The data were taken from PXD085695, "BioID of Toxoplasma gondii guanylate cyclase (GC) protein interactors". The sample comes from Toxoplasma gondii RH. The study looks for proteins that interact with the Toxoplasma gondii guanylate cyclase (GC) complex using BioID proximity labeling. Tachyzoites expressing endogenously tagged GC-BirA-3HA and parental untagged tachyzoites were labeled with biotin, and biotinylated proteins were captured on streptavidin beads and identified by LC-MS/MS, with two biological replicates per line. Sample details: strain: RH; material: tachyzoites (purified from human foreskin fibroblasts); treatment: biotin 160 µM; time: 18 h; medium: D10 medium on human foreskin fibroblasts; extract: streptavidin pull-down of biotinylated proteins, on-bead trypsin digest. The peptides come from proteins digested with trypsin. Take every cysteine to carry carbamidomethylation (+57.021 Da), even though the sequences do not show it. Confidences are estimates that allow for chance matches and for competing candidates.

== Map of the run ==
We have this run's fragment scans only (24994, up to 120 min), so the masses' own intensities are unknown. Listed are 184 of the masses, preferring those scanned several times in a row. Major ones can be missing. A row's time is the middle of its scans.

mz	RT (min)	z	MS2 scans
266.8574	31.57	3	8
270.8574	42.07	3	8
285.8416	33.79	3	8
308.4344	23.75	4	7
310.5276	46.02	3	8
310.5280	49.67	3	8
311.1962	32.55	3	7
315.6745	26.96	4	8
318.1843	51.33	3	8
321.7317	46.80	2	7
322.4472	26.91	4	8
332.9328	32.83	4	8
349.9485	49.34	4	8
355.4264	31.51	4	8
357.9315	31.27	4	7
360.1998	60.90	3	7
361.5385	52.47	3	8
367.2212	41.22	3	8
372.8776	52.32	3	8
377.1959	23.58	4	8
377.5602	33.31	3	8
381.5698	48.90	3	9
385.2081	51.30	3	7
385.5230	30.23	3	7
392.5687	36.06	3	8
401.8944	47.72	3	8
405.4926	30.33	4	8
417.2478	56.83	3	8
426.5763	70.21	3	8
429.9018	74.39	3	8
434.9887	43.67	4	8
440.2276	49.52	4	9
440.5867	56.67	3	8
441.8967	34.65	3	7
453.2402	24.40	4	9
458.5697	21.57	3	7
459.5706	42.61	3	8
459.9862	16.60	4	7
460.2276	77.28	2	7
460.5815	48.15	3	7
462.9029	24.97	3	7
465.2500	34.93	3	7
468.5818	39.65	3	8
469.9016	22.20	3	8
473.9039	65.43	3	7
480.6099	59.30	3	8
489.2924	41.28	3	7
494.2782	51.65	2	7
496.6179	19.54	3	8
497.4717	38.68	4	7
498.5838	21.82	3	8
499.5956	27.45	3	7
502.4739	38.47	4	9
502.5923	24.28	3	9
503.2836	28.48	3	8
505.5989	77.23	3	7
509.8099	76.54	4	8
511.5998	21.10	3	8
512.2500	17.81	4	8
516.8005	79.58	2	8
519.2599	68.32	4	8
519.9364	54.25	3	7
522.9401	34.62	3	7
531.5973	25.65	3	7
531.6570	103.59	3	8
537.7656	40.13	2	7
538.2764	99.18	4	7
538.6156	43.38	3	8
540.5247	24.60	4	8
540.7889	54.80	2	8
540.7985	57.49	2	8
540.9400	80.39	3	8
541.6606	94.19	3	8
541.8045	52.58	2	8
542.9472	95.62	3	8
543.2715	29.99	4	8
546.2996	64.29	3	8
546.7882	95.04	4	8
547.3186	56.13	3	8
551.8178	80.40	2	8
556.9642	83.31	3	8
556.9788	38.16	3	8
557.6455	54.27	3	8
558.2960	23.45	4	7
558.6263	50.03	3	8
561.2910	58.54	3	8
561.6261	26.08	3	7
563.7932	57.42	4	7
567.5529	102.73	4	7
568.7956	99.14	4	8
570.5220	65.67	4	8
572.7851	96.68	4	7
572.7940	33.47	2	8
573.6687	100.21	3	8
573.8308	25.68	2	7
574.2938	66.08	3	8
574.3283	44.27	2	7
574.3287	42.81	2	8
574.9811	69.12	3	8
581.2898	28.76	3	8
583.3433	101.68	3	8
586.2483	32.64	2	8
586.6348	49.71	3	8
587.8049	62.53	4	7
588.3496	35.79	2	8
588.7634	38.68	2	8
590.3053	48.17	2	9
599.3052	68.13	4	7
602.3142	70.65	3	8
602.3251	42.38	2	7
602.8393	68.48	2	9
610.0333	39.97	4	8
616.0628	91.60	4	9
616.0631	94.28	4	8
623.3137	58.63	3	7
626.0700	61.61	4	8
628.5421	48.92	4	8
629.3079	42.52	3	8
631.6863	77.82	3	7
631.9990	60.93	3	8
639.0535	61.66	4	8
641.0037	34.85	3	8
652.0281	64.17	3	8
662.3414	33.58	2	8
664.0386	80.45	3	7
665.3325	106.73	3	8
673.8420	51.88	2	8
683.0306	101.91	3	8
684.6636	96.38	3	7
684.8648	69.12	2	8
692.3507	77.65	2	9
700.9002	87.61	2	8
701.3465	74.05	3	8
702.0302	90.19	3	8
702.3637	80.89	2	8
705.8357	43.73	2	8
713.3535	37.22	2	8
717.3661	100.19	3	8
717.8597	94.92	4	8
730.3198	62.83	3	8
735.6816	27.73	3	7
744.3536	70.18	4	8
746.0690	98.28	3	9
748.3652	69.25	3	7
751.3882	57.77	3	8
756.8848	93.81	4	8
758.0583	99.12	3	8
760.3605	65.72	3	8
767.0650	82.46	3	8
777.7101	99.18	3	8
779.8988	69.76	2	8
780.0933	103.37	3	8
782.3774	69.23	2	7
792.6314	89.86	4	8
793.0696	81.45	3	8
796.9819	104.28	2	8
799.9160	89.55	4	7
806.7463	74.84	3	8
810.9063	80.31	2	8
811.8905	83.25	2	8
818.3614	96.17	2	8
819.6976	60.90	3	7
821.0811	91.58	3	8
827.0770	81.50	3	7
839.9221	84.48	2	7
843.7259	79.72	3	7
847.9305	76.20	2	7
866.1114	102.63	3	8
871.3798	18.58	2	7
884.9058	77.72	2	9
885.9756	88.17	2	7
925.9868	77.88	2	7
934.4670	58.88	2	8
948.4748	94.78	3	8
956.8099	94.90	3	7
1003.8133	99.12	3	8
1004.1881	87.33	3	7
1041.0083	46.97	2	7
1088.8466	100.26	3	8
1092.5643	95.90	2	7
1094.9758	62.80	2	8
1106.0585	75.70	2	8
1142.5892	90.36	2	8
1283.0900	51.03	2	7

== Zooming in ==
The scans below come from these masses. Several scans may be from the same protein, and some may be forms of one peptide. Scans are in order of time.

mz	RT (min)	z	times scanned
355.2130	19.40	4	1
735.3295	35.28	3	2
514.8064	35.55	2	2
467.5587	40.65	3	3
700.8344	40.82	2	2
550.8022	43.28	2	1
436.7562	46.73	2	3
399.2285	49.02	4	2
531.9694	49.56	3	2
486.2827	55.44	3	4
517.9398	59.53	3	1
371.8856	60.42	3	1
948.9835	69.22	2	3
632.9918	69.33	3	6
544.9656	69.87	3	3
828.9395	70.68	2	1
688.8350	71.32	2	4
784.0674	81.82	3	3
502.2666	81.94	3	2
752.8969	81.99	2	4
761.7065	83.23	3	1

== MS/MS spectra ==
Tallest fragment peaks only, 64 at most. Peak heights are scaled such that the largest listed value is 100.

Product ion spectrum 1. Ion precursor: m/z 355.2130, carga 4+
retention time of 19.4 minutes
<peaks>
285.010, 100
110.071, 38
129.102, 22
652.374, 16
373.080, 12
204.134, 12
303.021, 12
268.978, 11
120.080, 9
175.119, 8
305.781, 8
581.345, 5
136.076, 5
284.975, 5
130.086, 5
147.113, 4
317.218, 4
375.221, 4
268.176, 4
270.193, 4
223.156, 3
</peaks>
Peak labels:
y1 +K	147.113
y2 +G	204.134
y3 +I	317.218
y6 +PTH	652.374
y7++ +P	375.221
y1-H2O	129.102
y1-NH3	130.086
b2-NH3	268.176
b5-NH3	581.345
Imm-H	110.071
Proposed sequence: KRLEAAPPTHIGK
Posterior probability: 0.90
Lower-ranked matches: none in contention

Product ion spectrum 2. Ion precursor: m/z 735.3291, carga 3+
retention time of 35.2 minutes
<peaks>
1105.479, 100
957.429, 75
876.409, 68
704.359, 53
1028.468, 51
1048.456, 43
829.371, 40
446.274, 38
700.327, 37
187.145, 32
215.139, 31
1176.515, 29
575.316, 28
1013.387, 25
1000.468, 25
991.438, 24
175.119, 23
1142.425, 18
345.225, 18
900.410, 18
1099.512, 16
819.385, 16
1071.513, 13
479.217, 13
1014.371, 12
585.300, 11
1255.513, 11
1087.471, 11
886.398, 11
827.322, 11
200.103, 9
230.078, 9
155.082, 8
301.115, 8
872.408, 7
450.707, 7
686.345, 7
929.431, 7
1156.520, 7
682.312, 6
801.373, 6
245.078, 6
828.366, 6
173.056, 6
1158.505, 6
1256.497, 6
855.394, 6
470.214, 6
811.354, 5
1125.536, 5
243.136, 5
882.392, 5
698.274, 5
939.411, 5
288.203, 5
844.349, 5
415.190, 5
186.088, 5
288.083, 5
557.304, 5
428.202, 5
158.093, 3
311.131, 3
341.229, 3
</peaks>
Peak labels:
y1 +R	175.119
y2 +L	288.203
y3 +G	345.225
y4 +T	446.274
y5 +E	575.316
y6 +E	704.359
y7 +D	819.385
y8 +G	876.409
y9 +D	991.438
y10 +G	1048.456
y11 +G	1105.479
y12 +A	1176.515
b3 +ALR	341.229
b5 +ED	585.300
b6 +D	700.327
b7 +E	829.371
b7++	415.190
b8 +A	900.410
b8++	450.707
b9 +G	957.429
b9++	479.217
b10 +A	1028.468
b11 +A	1099.512
b12 +G	1156.520
y1-NH3	158.093
y5-H2O	557.304
y6-H2O	686.345
y7-H2O	801.373
y11-H2O	1087.471
y12-H2O	1158.505
b6-H2O	682.312
b7-H2O	811.354
b8-H2O	882.392
b9-H2O	939.411
b9-H2O++	470.214
a8	872.408
a9	929.431
a10	1000.468
a11	1071.513
int GD	173.056
int AGG	186.088
int AGA	200.103
int GGD	230.078
int ED	245.078
int DGD	288.083
int AGGD	301.115
Proposed sequence: ALREDDEAGAAGGDGDEETGLR
Posterior probability: 0.99
Lower-ranked matches: none in contention

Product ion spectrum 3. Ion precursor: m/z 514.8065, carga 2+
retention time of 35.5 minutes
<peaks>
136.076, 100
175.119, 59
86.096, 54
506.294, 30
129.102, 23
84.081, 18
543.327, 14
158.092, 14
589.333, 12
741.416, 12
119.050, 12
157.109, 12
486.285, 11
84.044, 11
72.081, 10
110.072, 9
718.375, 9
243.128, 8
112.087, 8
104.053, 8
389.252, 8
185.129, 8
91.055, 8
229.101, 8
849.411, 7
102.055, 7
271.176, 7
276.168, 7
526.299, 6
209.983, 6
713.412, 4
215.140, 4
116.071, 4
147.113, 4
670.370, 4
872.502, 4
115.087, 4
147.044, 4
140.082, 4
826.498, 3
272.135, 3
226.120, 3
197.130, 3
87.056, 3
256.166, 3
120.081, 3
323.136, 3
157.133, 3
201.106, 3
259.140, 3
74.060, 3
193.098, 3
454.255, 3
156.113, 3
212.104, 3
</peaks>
Peak labels:
y1 +R	175.119
y5	543.327
y8 +MVV	872.502
b4	486.285
b6 +PS	670.370
b7 +A	741.416
y1-H2O	157.109
y1-NH3	158.092
y2-NH3	271.176
y5-NH3	526.299
a7	713.412
parent-NH3++	506.294
Imm-V	72.081
Imm-L/I	86.096
Imm-M	104.053
Imm-R-NH3	112.087
Proposed sequence: RMVVPSALR
Posterior probability: 0.99
Lower-ranked matches: none in contention
Likely interfering peptide: YGDNNKMEAELTR, charge 3, m/z 514.24; its peaks: y2 276.168, y3 389.252, y5 589.333, y6 718.375, y7 849.411

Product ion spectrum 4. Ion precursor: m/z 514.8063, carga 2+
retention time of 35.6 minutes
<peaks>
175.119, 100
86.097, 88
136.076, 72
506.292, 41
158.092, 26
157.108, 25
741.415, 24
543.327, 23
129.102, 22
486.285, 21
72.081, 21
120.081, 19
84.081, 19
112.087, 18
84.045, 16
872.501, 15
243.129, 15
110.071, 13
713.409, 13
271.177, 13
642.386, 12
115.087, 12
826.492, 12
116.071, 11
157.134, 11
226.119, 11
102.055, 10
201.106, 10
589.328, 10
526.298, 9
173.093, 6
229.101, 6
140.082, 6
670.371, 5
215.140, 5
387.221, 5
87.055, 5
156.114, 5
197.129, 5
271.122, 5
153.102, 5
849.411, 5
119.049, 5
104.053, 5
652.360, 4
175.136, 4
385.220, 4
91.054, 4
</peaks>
Same precursor as scan 3 and at about the same time. Recurring here: scan 3's b4, b6, b7, y1, y5 and y8.
Peak labels:
y1 +R	175.119
y5	543.327
y6 +V	642.386
y8 +MV	872.501
b3 +RMV	387.221
b4 +V	486.285
b6 +PS	670.371
b7 +A	741.415
y1-H2O	157.108
y1-NH3	158.092
y2-NH3	271.177
y5-NH3	526.298
b2-NH3	271.122
b6-H2O	652.360
a7	713.409
parent-NH3++	506.292
int VP	197.129
Imm-V	72.081
Imm-L/I	86.097
Imm-M	104.053
Imm-R-NH3	112.087
Proposed sequence: RMVVPSALR
Posterior probability: 0.99
Lower-ranked matches: none in contention

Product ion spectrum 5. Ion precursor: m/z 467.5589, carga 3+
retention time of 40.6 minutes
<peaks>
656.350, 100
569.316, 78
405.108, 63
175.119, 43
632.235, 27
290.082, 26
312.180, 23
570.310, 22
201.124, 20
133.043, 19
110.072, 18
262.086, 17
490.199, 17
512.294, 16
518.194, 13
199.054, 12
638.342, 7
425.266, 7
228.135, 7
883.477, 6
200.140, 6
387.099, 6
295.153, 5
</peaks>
Peak labels:
y1 +R	175.119
y2 +H	312.180
y3 +L	425.266
y4 +S	512.294
y5 +G	569.316
y6 +S	656.350
y8 +NI	883.477
b2 +CE	290.082
b3 +D	405.108
b4 +I	518.194
b5 +N	632.235
y2-NH3	295.153
y6-H2O	638.342
b3-H2O	387.099
a1	133.043
a2	262.086
a4	490.199
int IN-CO	200.140
int IS	201.124
int IN	228.135
Imm-H	110.072
Proposed sequence: CEDINISGSLHR
Posterior probability: 0.99
Lower-ranked matches: none in contention

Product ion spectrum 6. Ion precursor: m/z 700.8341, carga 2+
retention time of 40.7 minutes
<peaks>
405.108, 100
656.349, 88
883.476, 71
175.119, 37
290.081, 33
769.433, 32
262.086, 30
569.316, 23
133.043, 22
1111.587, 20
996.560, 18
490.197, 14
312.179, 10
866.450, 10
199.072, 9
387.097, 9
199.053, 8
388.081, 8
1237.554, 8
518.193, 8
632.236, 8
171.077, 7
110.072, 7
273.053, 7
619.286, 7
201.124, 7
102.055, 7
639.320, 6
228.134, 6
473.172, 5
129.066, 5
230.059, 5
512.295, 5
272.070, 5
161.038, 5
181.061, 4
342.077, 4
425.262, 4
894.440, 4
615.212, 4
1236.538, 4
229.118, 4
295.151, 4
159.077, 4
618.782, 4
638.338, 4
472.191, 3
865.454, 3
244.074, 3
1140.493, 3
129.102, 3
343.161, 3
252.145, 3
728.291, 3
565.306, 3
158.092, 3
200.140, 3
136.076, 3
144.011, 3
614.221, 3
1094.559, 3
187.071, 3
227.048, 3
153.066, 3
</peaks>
The same neutral mass as scan 5, at another charge and at about the same time. Recurring here: that scan's b5, y1, y2, y3, y4, y5, y6 and y8.
Peak labels:
y1 +R	175.119
y2 +H	312.179
y3 +L	425.262
y4 +S	512.295
y5 +G	569.316
y6 +S	656.349
y7 +I	769.433
y8 +N	883.476
y9 +I	996.560
y10 +D	1111.587
b2 +CE	290.081
b3 +D	405.108
b4 +I	518.193
b5 +N	632.236
y1-NH3	158.092
y2-NH3	295.151
y6-H2O	638.338
y6-NH3	639.320
y8-NH3	866.450
y10-NH3	1094.559
b2-H2O	272.070
b3-H2O	387.097
b5-H2O	614.221
b5-NH3	615.212
b6-NH3	728.291
a1	133.043
a2	262.086
a4	490.197
int IN-CO	200.140
int IS	201.124
int IN	228.134
int DI	229.118
int DIN	343.161
Imm-E	102.055
Imm-H	110.072
Proposed sequence: CEDINISGSLHR
Posterior probability: 0.99
Lower-ranked matches: none in contention

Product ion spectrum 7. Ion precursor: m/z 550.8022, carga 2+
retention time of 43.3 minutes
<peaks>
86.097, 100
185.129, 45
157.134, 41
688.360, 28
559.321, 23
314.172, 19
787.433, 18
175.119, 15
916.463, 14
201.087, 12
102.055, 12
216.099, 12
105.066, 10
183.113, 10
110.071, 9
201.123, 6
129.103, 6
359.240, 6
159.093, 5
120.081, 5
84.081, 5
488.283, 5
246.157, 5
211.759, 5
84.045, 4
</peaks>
Peak labels:
y1 +R	175.119
y2 +A	246.157
y3 +I	359.240
y4 +E	488.283
y5 +A	559.321
y6 +E	688.360
y7 +V	787.433
b2 +IA	185.129
b3 +E	314.172
a2	157.134
int AE	201.087
Imm-E-H2O	84.045
Imm-L/I	86.097
Imm-E	102.055
Proposed sequence: IAEVEAEIAR
Posterior probability: 0.99
Lower-ranked matches: none in contention

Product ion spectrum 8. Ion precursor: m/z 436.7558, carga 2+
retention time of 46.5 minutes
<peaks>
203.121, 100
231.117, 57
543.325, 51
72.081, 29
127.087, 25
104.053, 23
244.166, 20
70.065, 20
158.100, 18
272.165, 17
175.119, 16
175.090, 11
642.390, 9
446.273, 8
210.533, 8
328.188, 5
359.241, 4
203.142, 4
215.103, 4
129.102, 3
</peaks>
Relative to scan 4, the neutral mass is about 156.10 Da lighter. Recurring here: that scan's y1, y5 and y6. Moved by the same mass: that scan's b3 to 231.117 (b2 here).
Peak labels:
y1 +R	175.119
y3 +AL	359.241
y4 +S	446.273
y5 +P	543.325
y5++	272.165
y6 +V	642.390
b2 +MV	231.117
a2	203.121
Imm-P	70.065
Imm-V	72.081
Imm-M	104.053
Proposed sequence: MVVPSALR
Posterior probability: 0.99
Lower-ranked matches: none in contention

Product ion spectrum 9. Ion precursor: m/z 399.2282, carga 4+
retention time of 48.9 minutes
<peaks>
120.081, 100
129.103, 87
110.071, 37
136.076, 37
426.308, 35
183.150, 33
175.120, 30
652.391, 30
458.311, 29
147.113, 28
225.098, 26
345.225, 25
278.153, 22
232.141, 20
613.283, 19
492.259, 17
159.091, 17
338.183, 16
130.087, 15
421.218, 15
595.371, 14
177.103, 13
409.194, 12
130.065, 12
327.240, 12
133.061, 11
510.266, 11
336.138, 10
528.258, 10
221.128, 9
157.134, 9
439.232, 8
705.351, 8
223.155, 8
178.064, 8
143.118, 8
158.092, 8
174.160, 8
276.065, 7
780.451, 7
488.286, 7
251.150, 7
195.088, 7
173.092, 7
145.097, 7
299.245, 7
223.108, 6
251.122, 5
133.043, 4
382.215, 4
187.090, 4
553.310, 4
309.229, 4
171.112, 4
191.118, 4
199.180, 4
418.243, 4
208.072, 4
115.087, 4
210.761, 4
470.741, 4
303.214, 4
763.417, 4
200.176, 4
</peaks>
Peak labels:
y1 +R	175.120
y2 +G	232.141
y3 +L	345.225
y4 +L	458.311
y5 +H	595.371
y6 +G	652.391
y7 +Q	780.451
y8++ +C	470.741
y9++ +D	528.258
b3 +KVV	327.240
b4 +V	426.308
y1-NH3	158.092
y7-NH3	763.417
y7-NH3++	382.215
b3-H2O	309.229
a2	200.176
a3	299.245
Imm-H	110.071
Imm-C(cam)	133.043
Proposed sequence: KVVVIDCQGHLLGR
Posterior probability: 0.99
Lower-ranked matches: none in contention

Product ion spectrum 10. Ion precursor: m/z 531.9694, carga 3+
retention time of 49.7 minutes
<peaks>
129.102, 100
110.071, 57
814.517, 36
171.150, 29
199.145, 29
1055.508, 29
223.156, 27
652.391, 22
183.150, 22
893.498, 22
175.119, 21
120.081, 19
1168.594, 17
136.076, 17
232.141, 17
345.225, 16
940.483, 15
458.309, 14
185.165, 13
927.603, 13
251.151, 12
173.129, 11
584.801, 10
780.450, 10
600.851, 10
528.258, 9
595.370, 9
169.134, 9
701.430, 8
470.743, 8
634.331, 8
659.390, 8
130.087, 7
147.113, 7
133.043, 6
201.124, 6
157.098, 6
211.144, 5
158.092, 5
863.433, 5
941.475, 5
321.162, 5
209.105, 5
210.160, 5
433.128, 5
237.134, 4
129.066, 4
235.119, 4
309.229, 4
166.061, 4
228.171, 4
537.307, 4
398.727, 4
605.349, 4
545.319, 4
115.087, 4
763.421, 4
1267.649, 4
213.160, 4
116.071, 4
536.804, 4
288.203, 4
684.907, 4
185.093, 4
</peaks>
Same neutral mass as scan 9, at another charge. The peaks in common include that scan's y2, y3, y4, y5, y6, y7, y8++ and y9++.
Peak labels:
y1 +R	175.119
y2 +G	232.141
y3 +L	345.225
y4 +L	458.309
y5 +H	595.370
y6 +G	652.391
y7 +Q	780.450
y8 +C	940.483
y8++	470.743
y9 +D	1055.508
y9++	528.258
y10 +I	1168.594
y10++	584.801
y11++ +V	634.331
b2 +KV	228.171
y1-NH3	158.092
y7-NH3	763.421
b2-H2O	210.160
b2-NH3	211.144
b3-H2O	309.229
b7-H2O++	398.727
Imm-H	110.071
Imm-C(cam)	133.043
Proposed sequence: KVVVIDCQGHLLGR
Posterior probability: 0.99
Lower-ranked matches: none in contention

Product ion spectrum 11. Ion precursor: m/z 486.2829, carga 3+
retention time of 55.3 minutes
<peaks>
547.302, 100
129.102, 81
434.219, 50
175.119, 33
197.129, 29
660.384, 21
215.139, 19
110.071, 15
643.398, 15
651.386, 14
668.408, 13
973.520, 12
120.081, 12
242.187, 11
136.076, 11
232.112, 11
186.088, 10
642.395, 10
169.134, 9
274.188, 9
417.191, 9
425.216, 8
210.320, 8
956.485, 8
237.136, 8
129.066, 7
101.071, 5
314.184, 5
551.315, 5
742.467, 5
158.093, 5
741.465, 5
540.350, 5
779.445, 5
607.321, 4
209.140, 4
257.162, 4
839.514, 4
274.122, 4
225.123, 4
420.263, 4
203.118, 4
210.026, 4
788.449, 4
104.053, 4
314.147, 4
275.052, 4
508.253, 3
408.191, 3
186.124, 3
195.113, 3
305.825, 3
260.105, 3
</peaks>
Peak labels:
y1 +R	175.119
y2 +V	274.188
y3 +C	434.219
y4 +I	547.302
y5 +I	660.384
y6 +Q	788.449
y8 +GQ	973.520
y9++ +K	551.315
y1-NH3	158.093
y2-NH3	257.162
y3-NH3	417.191
b2-H2O	225.123
b6-H2O	651.386
b7-H2O	779.445
a2	215.139
int GQ	186.088
int KG	186.124
int CV-CO	232.112
int LK	242.187
int CV	260.105
int IC	274.122
int GQQ	314.147
int KGQ	314.184
Imm-Q	101.071
Proposed sequence: ELLKGQQIICVR
Posterior probability: 0.99
Lower-ranked matches: none in contention

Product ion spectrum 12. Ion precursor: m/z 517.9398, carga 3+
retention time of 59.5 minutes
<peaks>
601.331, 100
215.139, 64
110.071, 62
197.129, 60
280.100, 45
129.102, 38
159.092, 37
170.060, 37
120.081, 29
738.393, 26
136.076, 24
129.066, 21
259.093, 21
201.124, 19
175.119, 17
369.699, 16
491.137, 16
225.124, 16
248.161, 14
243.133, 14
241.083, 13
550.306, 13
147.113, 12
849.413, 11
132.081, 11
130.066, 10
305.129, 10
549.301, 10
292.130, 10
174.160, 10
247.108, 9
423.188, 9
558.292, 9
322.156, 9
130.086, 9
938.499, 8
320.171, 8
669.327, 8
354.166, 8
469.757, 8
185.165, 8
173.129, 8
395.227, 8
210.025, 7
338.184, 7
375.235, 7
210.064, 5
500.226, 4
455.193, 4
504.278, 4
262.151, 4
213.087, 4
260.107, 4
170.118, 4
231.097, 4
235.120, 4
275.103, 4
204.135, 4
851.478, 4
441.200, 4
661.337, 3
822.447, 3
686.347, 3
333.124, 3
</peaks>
Peak labels:
y1 +R	175.119
y2 +S	262.151
y3 +I	375.235
y4 +E	504.278
y5 +P	601.331
y6 +H	738.393
y6++	369.699
y7 +I	851.478
y8 +S	938.499
y8++	469.757
b2 +EI	243.133
b2-H2O	225.124
b3-H2O	354.166
a2	215.139
int SIH-H2O	320.171
int SIH	338.184
Imm-H	110.071
Proposed sequence: EIEELSIHPEISR
Posterior probability: 0.99
Lower-ranked matches: none in contention

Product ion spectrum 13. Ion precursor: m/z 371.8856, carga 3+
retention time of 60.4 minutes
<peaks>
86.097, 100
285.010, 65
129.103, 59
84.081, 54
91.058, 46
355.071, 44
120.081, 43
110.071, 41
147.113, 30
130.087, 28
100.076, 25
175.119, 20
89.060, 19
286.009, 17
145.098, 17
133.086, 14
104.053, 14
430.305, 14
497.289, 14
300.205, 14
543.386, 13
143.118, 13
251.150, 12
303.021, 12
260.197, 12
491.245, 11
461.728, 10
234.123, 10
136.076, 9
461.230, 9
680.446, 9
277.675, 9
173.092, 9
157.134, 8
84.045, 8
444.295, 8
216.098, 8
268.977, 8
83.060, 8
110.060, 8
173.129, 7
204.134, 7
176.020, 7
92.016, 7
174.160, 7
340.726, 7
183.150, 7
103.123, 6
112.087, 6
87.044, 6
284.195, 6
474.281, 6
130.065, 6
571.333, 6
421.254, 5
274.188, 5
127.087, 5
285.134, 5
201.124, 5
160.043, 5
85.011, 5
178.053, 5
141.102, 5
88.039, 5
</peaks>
Peak labels:
y1 +K	147.113
y2 +L	260.197
y4 +GL	430.305
y5 +L	543.386
y6 +H	680.446
y6++	340.726
b2 +AT	173.092
y1-H2O	129.103
y1-NH3	130.087
a2	145.098
int LGL	284.195
int HLGL	421.254
Imm-K-NH3	84.081
Imm-L/I	86.097
Imm-H	110.071
Imm-F	120.081
Proposed sequence: ATNFHLGLLK
Posterior probability: 0.99
Lower-ranked matches: none in contention

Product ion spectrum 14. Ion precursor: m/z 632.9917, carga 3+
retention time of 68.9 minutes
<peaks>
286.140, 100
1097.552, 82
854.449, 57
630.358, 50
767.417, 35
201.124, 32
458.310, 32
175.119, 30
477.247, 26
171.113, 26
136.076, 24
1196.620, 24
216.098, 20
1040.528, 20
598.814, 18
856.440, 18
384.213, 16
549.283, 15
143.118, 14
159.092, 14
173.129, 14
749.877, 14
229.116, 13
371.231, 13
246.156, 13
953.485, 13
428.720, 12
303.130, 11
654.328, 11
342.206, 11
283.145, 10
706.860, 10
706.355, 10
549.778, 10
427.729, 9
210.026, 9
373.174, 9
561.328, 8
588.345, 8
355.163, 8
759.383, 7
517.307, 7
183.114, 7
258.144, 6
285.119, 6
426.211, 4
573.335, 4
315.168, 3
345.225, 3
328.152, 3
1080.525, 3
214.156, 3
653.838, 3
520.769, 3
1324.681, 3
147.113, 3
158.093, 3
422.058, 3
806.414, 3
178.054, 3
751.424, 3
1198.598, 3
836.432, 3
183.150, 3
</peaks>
Peak labels:
y1 +R	175.119
y2 +A	246.156
y3 +V	345.225
y4 +L	458.310
y5 +D	573.335
y6 +G	630.358
y7 +H	767.417
y7++	384.213
y8 +S	854.449
y8++	427.729
y9 +W	1040.528
y9++	520.769
y10 +G	1097.552
y10++	549.283
y11 +V	1196.620
y11++	598.814
y12 +Q	1324.681
y13++ +S	706.355
y14++ +S	749.877
y15++ +L	806.414
b2 +LG	171.113
b3 +D	286.140
y1-NH3	158.093
y8-H2O	836.432
y10-NH3	1080.525
y12-H2O++	653.838
y12-NH3++	654.328
a2	143.118
a3	258.144
int LS-CO	173.129
int LS-H2O	183.114
int LS	201.124
int SQ	216.098
int DL	229.116
int SSQ-H2O	285.119
int SSQ	303.130
int SQV	315.168
int GDLS	373.174
Imm-W	159.092
y13++ 13C	706.860
Proposed sequence: LGDLSSQVGWSHGDLVAR
Posterior probability: 0.99
Lower-ranked matches: none in contention

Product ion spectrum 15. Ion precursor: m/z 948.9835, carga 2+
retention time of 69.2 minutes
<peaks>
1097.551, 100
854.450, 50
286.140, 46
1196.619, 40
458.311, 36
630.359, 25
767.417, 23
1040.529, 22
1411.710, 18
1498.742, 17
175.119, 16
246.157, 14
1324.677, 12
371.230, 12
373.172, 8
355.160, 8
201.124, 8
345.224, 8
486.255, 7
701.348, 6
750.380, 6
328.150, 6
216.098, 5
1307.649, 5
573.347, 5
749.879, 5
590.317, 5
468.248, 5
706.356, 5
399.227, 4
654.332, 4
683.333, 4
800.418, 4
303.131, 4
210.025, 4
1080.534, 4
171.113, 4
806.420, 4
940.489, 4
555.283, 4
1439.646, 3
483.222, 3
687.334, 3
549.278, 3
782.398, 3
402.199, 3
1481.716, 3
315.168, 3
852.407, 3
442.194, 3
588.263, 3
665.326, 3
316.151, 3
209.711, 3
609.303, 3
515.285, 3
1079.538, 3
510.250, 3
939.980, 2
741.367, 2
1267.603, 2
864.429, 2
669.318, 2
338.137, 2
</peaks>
The same neutral mass as scan 14, in a different charge state and at about the same time. Shared peaks include scan 14's y9, y10, y10++, y11, y12, y13++, y14++ and y15++.
Peak labels:
y1 +R	175.119
y2 +A	246.157
y3 +V	345.224
y4 +L	458.311
y6 +GD	630.359
y7 +H	767.417
y8 +S	854.450
y9 +W	1040.529
y10 +G	1097.551
y10++	549.278
y11 +V	1196.619
y12 +Q	1324.677
y13 +S	1411.710
y13++	706.356
y14 +S	1498.742
y14++	749.879
y15++ +L	806.420
b2 +LG	171.113
b3 +D	286.140
b4 +L	399.227
b5 +S	486.255
b7 +SQ	701.348
b8 +V	800.418
b12	1267.603
b14 +GD	1439.646
y10-H2O	1079.538
y10-NH3	1080.534
y12-NH3	1307.649
y12-NH3++	654.332
y14-NH3	1481.716
y14-NH3++	741.367
b5-H2O	468.248
b6-H2O	555.283
b7-H2O	683.333
b8-H2O	782.398
a4	371.230
parent-H2O++	939.980
int LS	201.124
int SQ	216.098
int SSQ	303.131
int SQV	315.168
int DLS	316.151
int GDLS	373.172
int SSQV	402.199
y14++ 13C	750.380
parent-H2O++ 13C	940.489
Proposed sequence: LGDLSSQVGWSHGDLVAR
Posterior probability: 0.99
Lower-ranked matches: none in contention

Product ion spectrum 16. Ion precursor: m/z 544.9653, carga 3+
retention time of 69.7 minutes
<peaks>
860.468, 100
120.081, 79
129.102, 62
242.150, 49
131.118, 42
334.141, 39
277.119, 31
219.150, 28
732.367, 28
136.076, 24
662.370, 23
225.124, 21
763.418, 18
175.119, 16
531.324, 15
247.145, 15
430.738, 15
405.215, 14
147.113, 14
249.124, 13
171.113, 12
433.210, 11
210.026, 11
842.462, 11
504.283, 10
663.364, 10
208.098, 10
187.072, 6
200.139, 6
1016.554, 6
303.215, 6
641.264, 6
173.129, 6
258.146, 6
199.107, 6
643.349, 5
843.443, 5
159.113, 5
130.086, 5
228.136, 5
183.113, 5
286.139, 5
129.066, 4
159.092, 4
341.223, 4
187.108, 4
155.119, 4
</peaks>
Peak labels:
y1 +K	147.113
y2 +R	303.215
y4 +VE	531.324
y5 +M	662.370
y6 +T	763.418
y7 +P	860.468
y7++	430.738
y9 +GV	1016.554
b2 +LQ	242.150
b3 +V	341.223
y1-H2O	129.102
y1-NH3	130.086
y7-H2O	842.462
y7-NH3	843.443
b2-NH3	225.124
int PT-CO	171.113
int EG	187.072
int PT	199.107
int QV-CO	200.139
int VF-CO	219.150
int QV	228.136
int VF	247.145
int FE-CO	249.124
int FE	277.119
int EGV	286.139
int FEG	334.141
int VFEG	433.210
Imm-F	120.081
Proposed sequence: LQVFEGVPTMVERK
Posterior probability: 0.99
Lower-ranked matches: none in contention

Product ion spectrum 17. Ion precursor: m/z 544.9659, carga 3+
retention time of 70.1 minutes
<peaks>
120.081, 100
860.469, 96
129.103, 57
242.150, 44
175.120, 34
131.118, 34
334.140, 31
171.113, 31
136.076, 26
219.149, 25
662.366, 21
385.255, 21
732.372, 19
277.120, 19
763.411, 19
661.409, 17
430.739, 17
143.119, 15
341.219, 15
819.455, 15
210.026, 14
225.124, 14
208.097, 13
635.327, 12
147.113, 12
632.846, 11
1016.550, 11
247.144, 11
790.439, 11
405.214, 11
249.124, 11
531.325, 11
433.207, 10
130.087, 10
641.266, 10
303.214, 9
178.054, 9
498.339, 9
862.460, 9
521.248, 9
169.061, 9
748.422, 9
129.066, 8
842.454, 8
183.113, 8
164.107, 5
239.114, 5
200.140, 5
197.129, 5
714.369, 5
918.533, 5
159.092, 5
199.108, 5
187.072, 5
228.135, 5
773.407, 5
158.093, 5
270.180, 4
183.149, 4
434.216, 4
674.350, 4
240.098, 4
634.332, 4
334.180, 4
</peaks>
Same precursor as scan 16 and at about the same time. Shared peaks include that scan's y1, y2, y4, y5, y6, y7, y7++ and y9.
Peak labels:
y1 +K	147.113
y2 +R	303.214
y4 +VE	531.325
y5 +M	662.366
y6 +T	763.411
y7 +P	860.469
y7++	430.739
y9 +GV	1016.550
b2 +LQ	242.150
b3 +V	341.219
b6 +FEG	674.350
y1-H2O	129.103
y1-NH3	130.087
y7-H2O	842.454
b2-NH3	225.124
int FEG	334.140
int VFEG	433.207
Imm-F	120.081
Proposed sequence: LQVFEGVPTMVERK
Posterior probability: 0.99
Lower-ranked matches: none in contention

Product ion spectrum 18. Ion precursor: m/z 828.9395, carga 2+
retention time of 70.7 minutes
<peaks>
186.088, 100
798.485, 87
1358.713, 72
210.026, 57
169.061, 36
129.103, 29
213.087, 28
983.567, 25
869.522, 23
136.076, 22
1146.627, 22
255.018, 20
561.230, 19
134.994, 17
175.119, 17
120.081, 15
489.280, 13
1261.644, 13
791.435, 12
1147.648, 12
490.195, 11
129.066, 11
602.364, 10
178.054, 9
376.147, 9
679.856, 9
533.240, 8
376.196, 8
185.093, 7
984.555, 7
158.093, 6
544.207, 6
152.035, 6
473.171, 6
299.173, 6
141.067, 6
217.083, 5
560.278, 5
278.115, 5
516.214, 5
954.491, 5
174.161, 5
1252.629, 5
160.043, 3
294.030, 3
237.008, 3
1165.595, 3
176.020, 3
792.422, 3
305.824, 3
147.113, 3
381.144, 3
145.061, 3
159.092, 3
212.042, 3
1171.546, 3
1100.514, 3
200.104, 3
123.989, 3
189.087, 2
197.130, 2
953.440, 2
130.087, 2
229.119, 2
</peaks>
Peak labels:
y1 +R	175.119
y3 +NS	376.196
y4 +L	489.280
y5 +I	602.364
y7 +PV	798.485
y8 +A	869.522
y9 +N	983.567
y10 +Y	1146.627
y12 +PD	1358.713
y12++	679.856
b2 +GQ	186.088
b3 +I	299.173
b2-NH3	169.061
a2	158.093
int PD-CO	185.093
int PV	197.130
int PD	213.087
int YN	278.115
int PDYN	490.195
int PDYNA	561.230
Imm-Y	136.076
Proposed sequence: GQIPDYNAPVILNSR
Posterior probability: 0.99
Lower-ranked matches: none in contention

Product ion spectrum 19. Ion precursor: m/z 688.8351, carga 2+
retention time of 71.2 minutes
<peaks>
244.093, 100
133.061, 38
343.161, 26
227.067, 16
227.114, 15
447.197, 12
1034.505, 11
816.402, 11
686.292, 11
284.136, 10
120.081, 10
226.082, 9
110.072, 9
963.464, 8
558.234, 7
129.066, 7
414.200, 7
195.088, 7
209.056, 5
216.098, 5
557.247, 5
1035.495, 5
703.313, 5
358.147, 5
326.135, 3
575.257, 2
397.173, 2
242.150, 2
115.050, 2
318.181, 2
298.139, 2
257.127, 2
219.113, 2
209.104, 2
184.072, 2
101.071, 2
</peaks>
Peak labels:
y2 +HA	227.114
y3 +G	284.136
y4 +Y	447.197
y5 +Q	575.257
y6 +Q	703.313
y7 +L	816.402
y8 +F	963.464
y9 +A	1034.505
b2 +DQ	244.093
b3 +V	343.161
b4 +A	414.200
y2-H2O	209.104
y5-NH3	558.234
y6-NH3	686.292
b2-H2O	226.082
b2-NH3	227.067
b3-NH3	326.135
b4-NH3	397.173
a2	216.098
int GH	195.088
int AF	219.113
int LQ	242.150
int VAF	318.181
Imm-Q	101.071
Imm-H	110.072
Imm-F	120.081
Proposed sequence: DQVAFLQQYGHA
Posterior probability: 0.99
Lower-ranked matches: none in contention

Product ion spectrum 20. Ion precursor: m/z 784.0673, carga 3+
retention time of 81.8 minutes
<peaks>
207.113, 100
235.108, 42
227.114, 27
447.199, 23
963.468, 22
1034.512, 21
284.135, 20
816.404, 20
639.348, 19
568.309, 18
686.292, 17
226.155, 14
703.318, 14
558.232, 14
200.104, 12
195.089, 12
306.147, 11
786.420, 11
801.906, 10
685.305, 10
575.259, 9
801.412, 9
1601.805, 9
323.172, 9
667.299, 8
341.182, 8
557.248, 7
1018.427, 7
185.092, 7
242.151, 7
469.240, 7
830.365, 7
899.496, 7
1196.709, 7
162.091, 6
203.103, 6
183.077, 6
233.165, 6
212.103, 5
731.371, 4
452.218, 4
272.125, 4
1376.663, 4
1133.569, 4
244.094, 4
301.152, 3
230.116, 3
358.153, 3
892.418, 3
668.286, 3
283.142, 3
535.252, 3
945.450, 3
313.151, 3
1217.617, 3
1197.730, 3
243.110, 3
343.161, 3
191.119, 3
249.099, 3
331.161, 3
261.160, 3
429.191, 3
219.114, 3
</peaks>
Compared with scan 19, the neutral mass is about 973.52 Da heavier. The peaks in common include that scan's y2, y3, y4, y5, y6, y7, y8 and y9. Shifted by that mass: scan 19's b2 to 1217.617 (b11 here).
Peak labels:
y2 +HA	227.114
y3 +G	284.135
y4 +Y	447.199
y5 +Q	575.259
y6 +Q	703.318
y7 +L	816.404
y8 +F	963.468
y9 +A	1034.512
y10 +V	1133.569
y12 +DQ	1376.663
y14 +PK	1601.805
y14++	801.412
b2 +SF	235.108
b3 +A	306.147
b5 +QT	535.252
b11	1217.617
y4-H2O	429.191
y5-NH3	558.232
y6-NH3	686.292
b7-H2O	731.371
a2	207.113
int TT-H2O	185.092
int FA-CO	191.119
int GH	195.089
int AQ	200.104
int TT	203.103
int QT-H2O	212.103
int FA	219.114
int PK	226.155
int QT	230.116
int FL-CO	233.165
int LQ	242.151
int DQ	244.094
int FL	261.160
int AQT-H2O	283.142
int AQT	301.152
int QTT-H2O	313.151
int QTT	331.161
int PKD	341.182
int DQV	343.161
int YGH	358.153
int PKDQ	469.240
int PKDQV	568.309
int PKDQVA	639.348
Proposed sequence: SFAQTTLPKDQVAFLQQYGHA
Posterior probability: 0.99
Lower-ranked matches: none in contention

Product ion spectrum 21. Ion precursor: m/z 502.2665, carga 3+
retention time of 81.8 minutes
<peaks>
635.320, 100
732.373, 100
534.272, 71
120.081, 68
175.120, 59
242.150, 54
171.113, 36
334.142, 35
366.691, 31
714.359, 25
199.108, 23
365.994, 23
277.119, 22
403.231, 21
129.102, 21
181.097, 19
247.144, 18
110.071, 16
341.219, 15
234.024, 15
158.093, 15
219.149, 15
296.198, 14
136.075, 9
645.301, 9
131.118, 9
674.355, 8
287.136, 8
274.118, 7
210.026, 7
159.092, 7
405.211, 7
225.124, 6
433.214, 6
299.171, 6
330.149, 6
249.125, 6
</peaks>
Relative to scan 16, the neutral mass is about 128.10 Da lighter. Shared peaks include that scan's b2 and b3. Shifted by that mass: that scan's y2 to 175.120 (y1 here), y4 to 403.231 (y3 here), y5 to 534.272 (y4 here), y6 to 635.320 (y5 here), y7 to 732.373 (y6 here).
Peak labels:
y1 +R	175.120
y3 +VE	403.231
y4 +M	534.272
y5 +T	635.320
y6 +P	732.373
y6++	366.691
b2 +LQ	242.150
b3 +V	341.219
b6 +FEG	674.355
y1-NH3	158.093
y2-NH3	287.136
y6-H2O	714.359
b2-NH3	225.124
int PT-CO	171.113
int PT-H2O	181.097
int PT	199.108
int VF-CO	219.149
int VF	247.144
int FE-CO	249.125
int FE	277.119
int PTM	330.149
int FEG	334.142
Imm-F	120.081
Proposed sequence: LQVFEGVPTMVER
Posterior probability: 0.99
Lower-ranked matches: none in contention

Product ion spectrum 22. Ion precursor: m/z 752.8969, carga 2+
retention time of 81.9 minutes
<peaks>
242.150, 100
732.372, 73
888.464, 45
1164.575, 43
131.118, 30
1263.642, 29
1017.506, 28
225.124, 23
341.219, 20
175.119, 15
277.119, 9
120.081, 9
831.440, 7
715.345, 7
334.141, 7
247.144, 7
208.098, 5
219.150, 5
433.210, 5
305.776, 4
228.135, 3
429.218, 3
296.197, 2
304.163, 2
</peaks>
The same neutral mass as scan 21, in a different charge state and at about the same time. The peaks in common include that scan's b2, b3, y1 and y6.
Peak labels:
y1 +R	175.119
y2 +E	304.163
y6	732.372
y7 +V	831.440
y8 +G	888.464
y9 +E	1017.506
y10 +F	1164.575
y11 +V	1263.642
b2 +LQ	242.150
b3 +V	341.219
y6-NH3	715.345
b2-NH3	225.124
int VF-CO	219.150
int QV	228.135
int VF	247.144
int FE	277.119
int FEG	334.141
int VPTM	429.218
int VFEG	433.210
Imm-F	120.081
Proposed sequence: LQVFEGVPTMVER
Posterior probability: 0.99
Lower-ranked matches: none in contention

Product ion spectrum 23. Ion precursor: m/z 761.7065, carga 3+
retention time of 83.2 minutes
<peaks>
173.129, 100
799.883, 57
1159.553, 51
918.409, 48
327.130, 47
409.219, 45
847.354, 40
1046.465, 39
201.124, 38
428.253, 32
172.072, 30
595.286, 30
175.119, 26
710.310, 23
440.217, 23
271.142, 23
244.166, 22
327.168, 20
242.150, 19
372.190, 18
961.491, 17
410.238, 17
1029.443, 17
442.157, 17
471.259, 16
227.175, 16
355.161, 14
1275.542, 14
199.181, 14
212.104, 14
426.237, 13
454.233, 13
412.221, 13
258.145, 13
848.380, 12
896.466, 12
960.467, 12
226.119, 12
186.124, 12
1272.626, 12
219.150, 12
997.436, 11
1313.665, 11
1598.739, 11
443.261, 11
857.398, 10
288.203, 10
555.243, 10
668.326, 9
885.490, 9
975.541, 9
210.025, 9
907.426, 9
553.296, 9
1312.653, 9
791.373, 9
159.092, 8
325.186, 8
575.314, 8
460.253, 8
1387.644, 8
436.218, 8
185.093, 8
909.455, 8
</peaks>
Peak labels:
y1 +R	175.119
y3 +SF	409.219
y5 +AD	595.286
y6 +D	710.310
y8 +AH	918.409
y9 +Q	1046.465
y10 +L	1159.553
y11 +I	1272.626
y12 +D	1387.644
y14 +PN	1598.739
y14++	799.883
y15++ +D	857.398
b2 +SL	201.124
b3 +G	258.145
b4 +N	372.190
b5 +V	471.259
y9-NH3	1029.443
y14-NH3++	791.373
y15-H2O++	848.380
b4-NH3	355.161
b5-NH3	454.233
b6-NH3	553.296
b7-NH3	668.326
a2	173.129
a5	443.261
int GN	172.072
int IL-CO	199.181
int PN	212.104
int IL	227.175
int LQ	242.150
int GNV	271.142
int DPN	327.130
int PNDI	440.217
int DPND	442.157
Proposed sequence: SLGNVVDPNDILQAHDADSFR
Posterior probability: 0.99
Lower-ranked matches: none in contention

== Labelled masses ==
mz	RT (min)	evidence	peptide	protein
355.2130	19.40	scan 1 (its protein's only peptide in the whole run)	KRLEAAPPTHIGK	26S proteasome regulatory subunit 4 homolog (B9Q1S5) (rests on one peptide)
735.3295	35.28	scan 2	ALREDDEAGAAGGDGDEETGLR	Eukaryotic translation initiation factor 3 subunit G (A0A0F7UU07)
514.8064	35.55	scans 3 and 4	RMVVPSALR	60s ribosomal protein L13a, putative (B9PT75)
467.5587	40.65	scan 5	CEDINISGSLHR	60s ribosomal protein L13a, putative (B9PT75)
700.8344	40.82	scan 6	CEDINISGSLHR	60s ribosomal protein L13a, putative (B9PT75)
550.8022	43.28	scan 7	IAEVEAEIAR	Developmentally-regulated GTP-binding protein 1 (B9PNY3)
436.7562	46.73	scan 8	MVVPSALR	60s ribosomal protein L13a, putative (B9PT75)
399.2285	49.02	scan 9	KVVVIDCQGHLLGR	60s ribosomal protein L13a, putative (B9PT75)
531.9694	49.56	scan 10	KVVVIDCQGHLLGR	60s ribosomal protein L13a, putative (B9PT75)
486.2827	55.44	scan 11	ELLKGQQIICVR	60s ribosomal protein L13a, putative (B9PT75)
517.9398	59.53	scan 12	EIEELSIHPEISR	Putative replication factor C subunit 5 (B9PG25)
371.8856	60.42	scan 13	ATNFHLGLLK	Developmentally-regulated GTP-binding protein 1 (B9PNY3)
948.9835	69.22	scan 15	LGDLSSQVGWSHGDLVAR	60s ribosomal protein L13a, putative (B9PT75)
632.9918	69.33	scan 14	LGDLSSQVGWSHGDLVAR	60s ribosomal protein L13a, putative (B9PT75)
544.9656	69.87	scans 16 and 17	LQVFEGVPTMVERK	60s ribosomal protein L13a, putative (B9PT75)
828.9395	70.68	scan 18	GQIPDYNAPVILNSR	Developmentally-regulated GTP-binding protein 1 (B9PNY3)
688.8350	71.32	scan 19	DQVAFLQQYGHA	60s ribosomal protein L13a, putative (B9PT75)
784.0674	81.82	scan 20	SFAQTTLPKDQVAFLQQYGHA	60s ribosomal protein L13a, putative (B9PT75)
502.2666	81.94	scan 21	LQVFEGVPTMVER	60s ribosomal protein L13a, putative (B9PT75)
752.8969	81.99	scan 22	LQVFEGVPTMVER	60s ribosomal protein L13a, putative (B9PT75)
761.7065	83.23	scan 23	SLGNVVDPNDILQAHDADSFR	methionine--tRNA ligase (B9QDZ9)

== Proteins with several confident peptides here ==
- Scans 3, 4, 5, 6, 8, 9, 10, 11, 14, 15, 16, 17, 19, 20, 21 and 22: 10 peptides of 60s ribosomal protein L13a, putative (BN1205_085260, B9PT75). These scans cover residues 88-101, 109-132, 185-198, 200-208, 221-238 and 266-286 of its 286 residues.
- Scans 7, 13 and 18: 3 peptides of Developmentally-regulated GTP-binding protein 1 (BN1205_104020, B9PNY3). These scans cover residues 7-16, 22-31 and 300-314 of its 367 residues.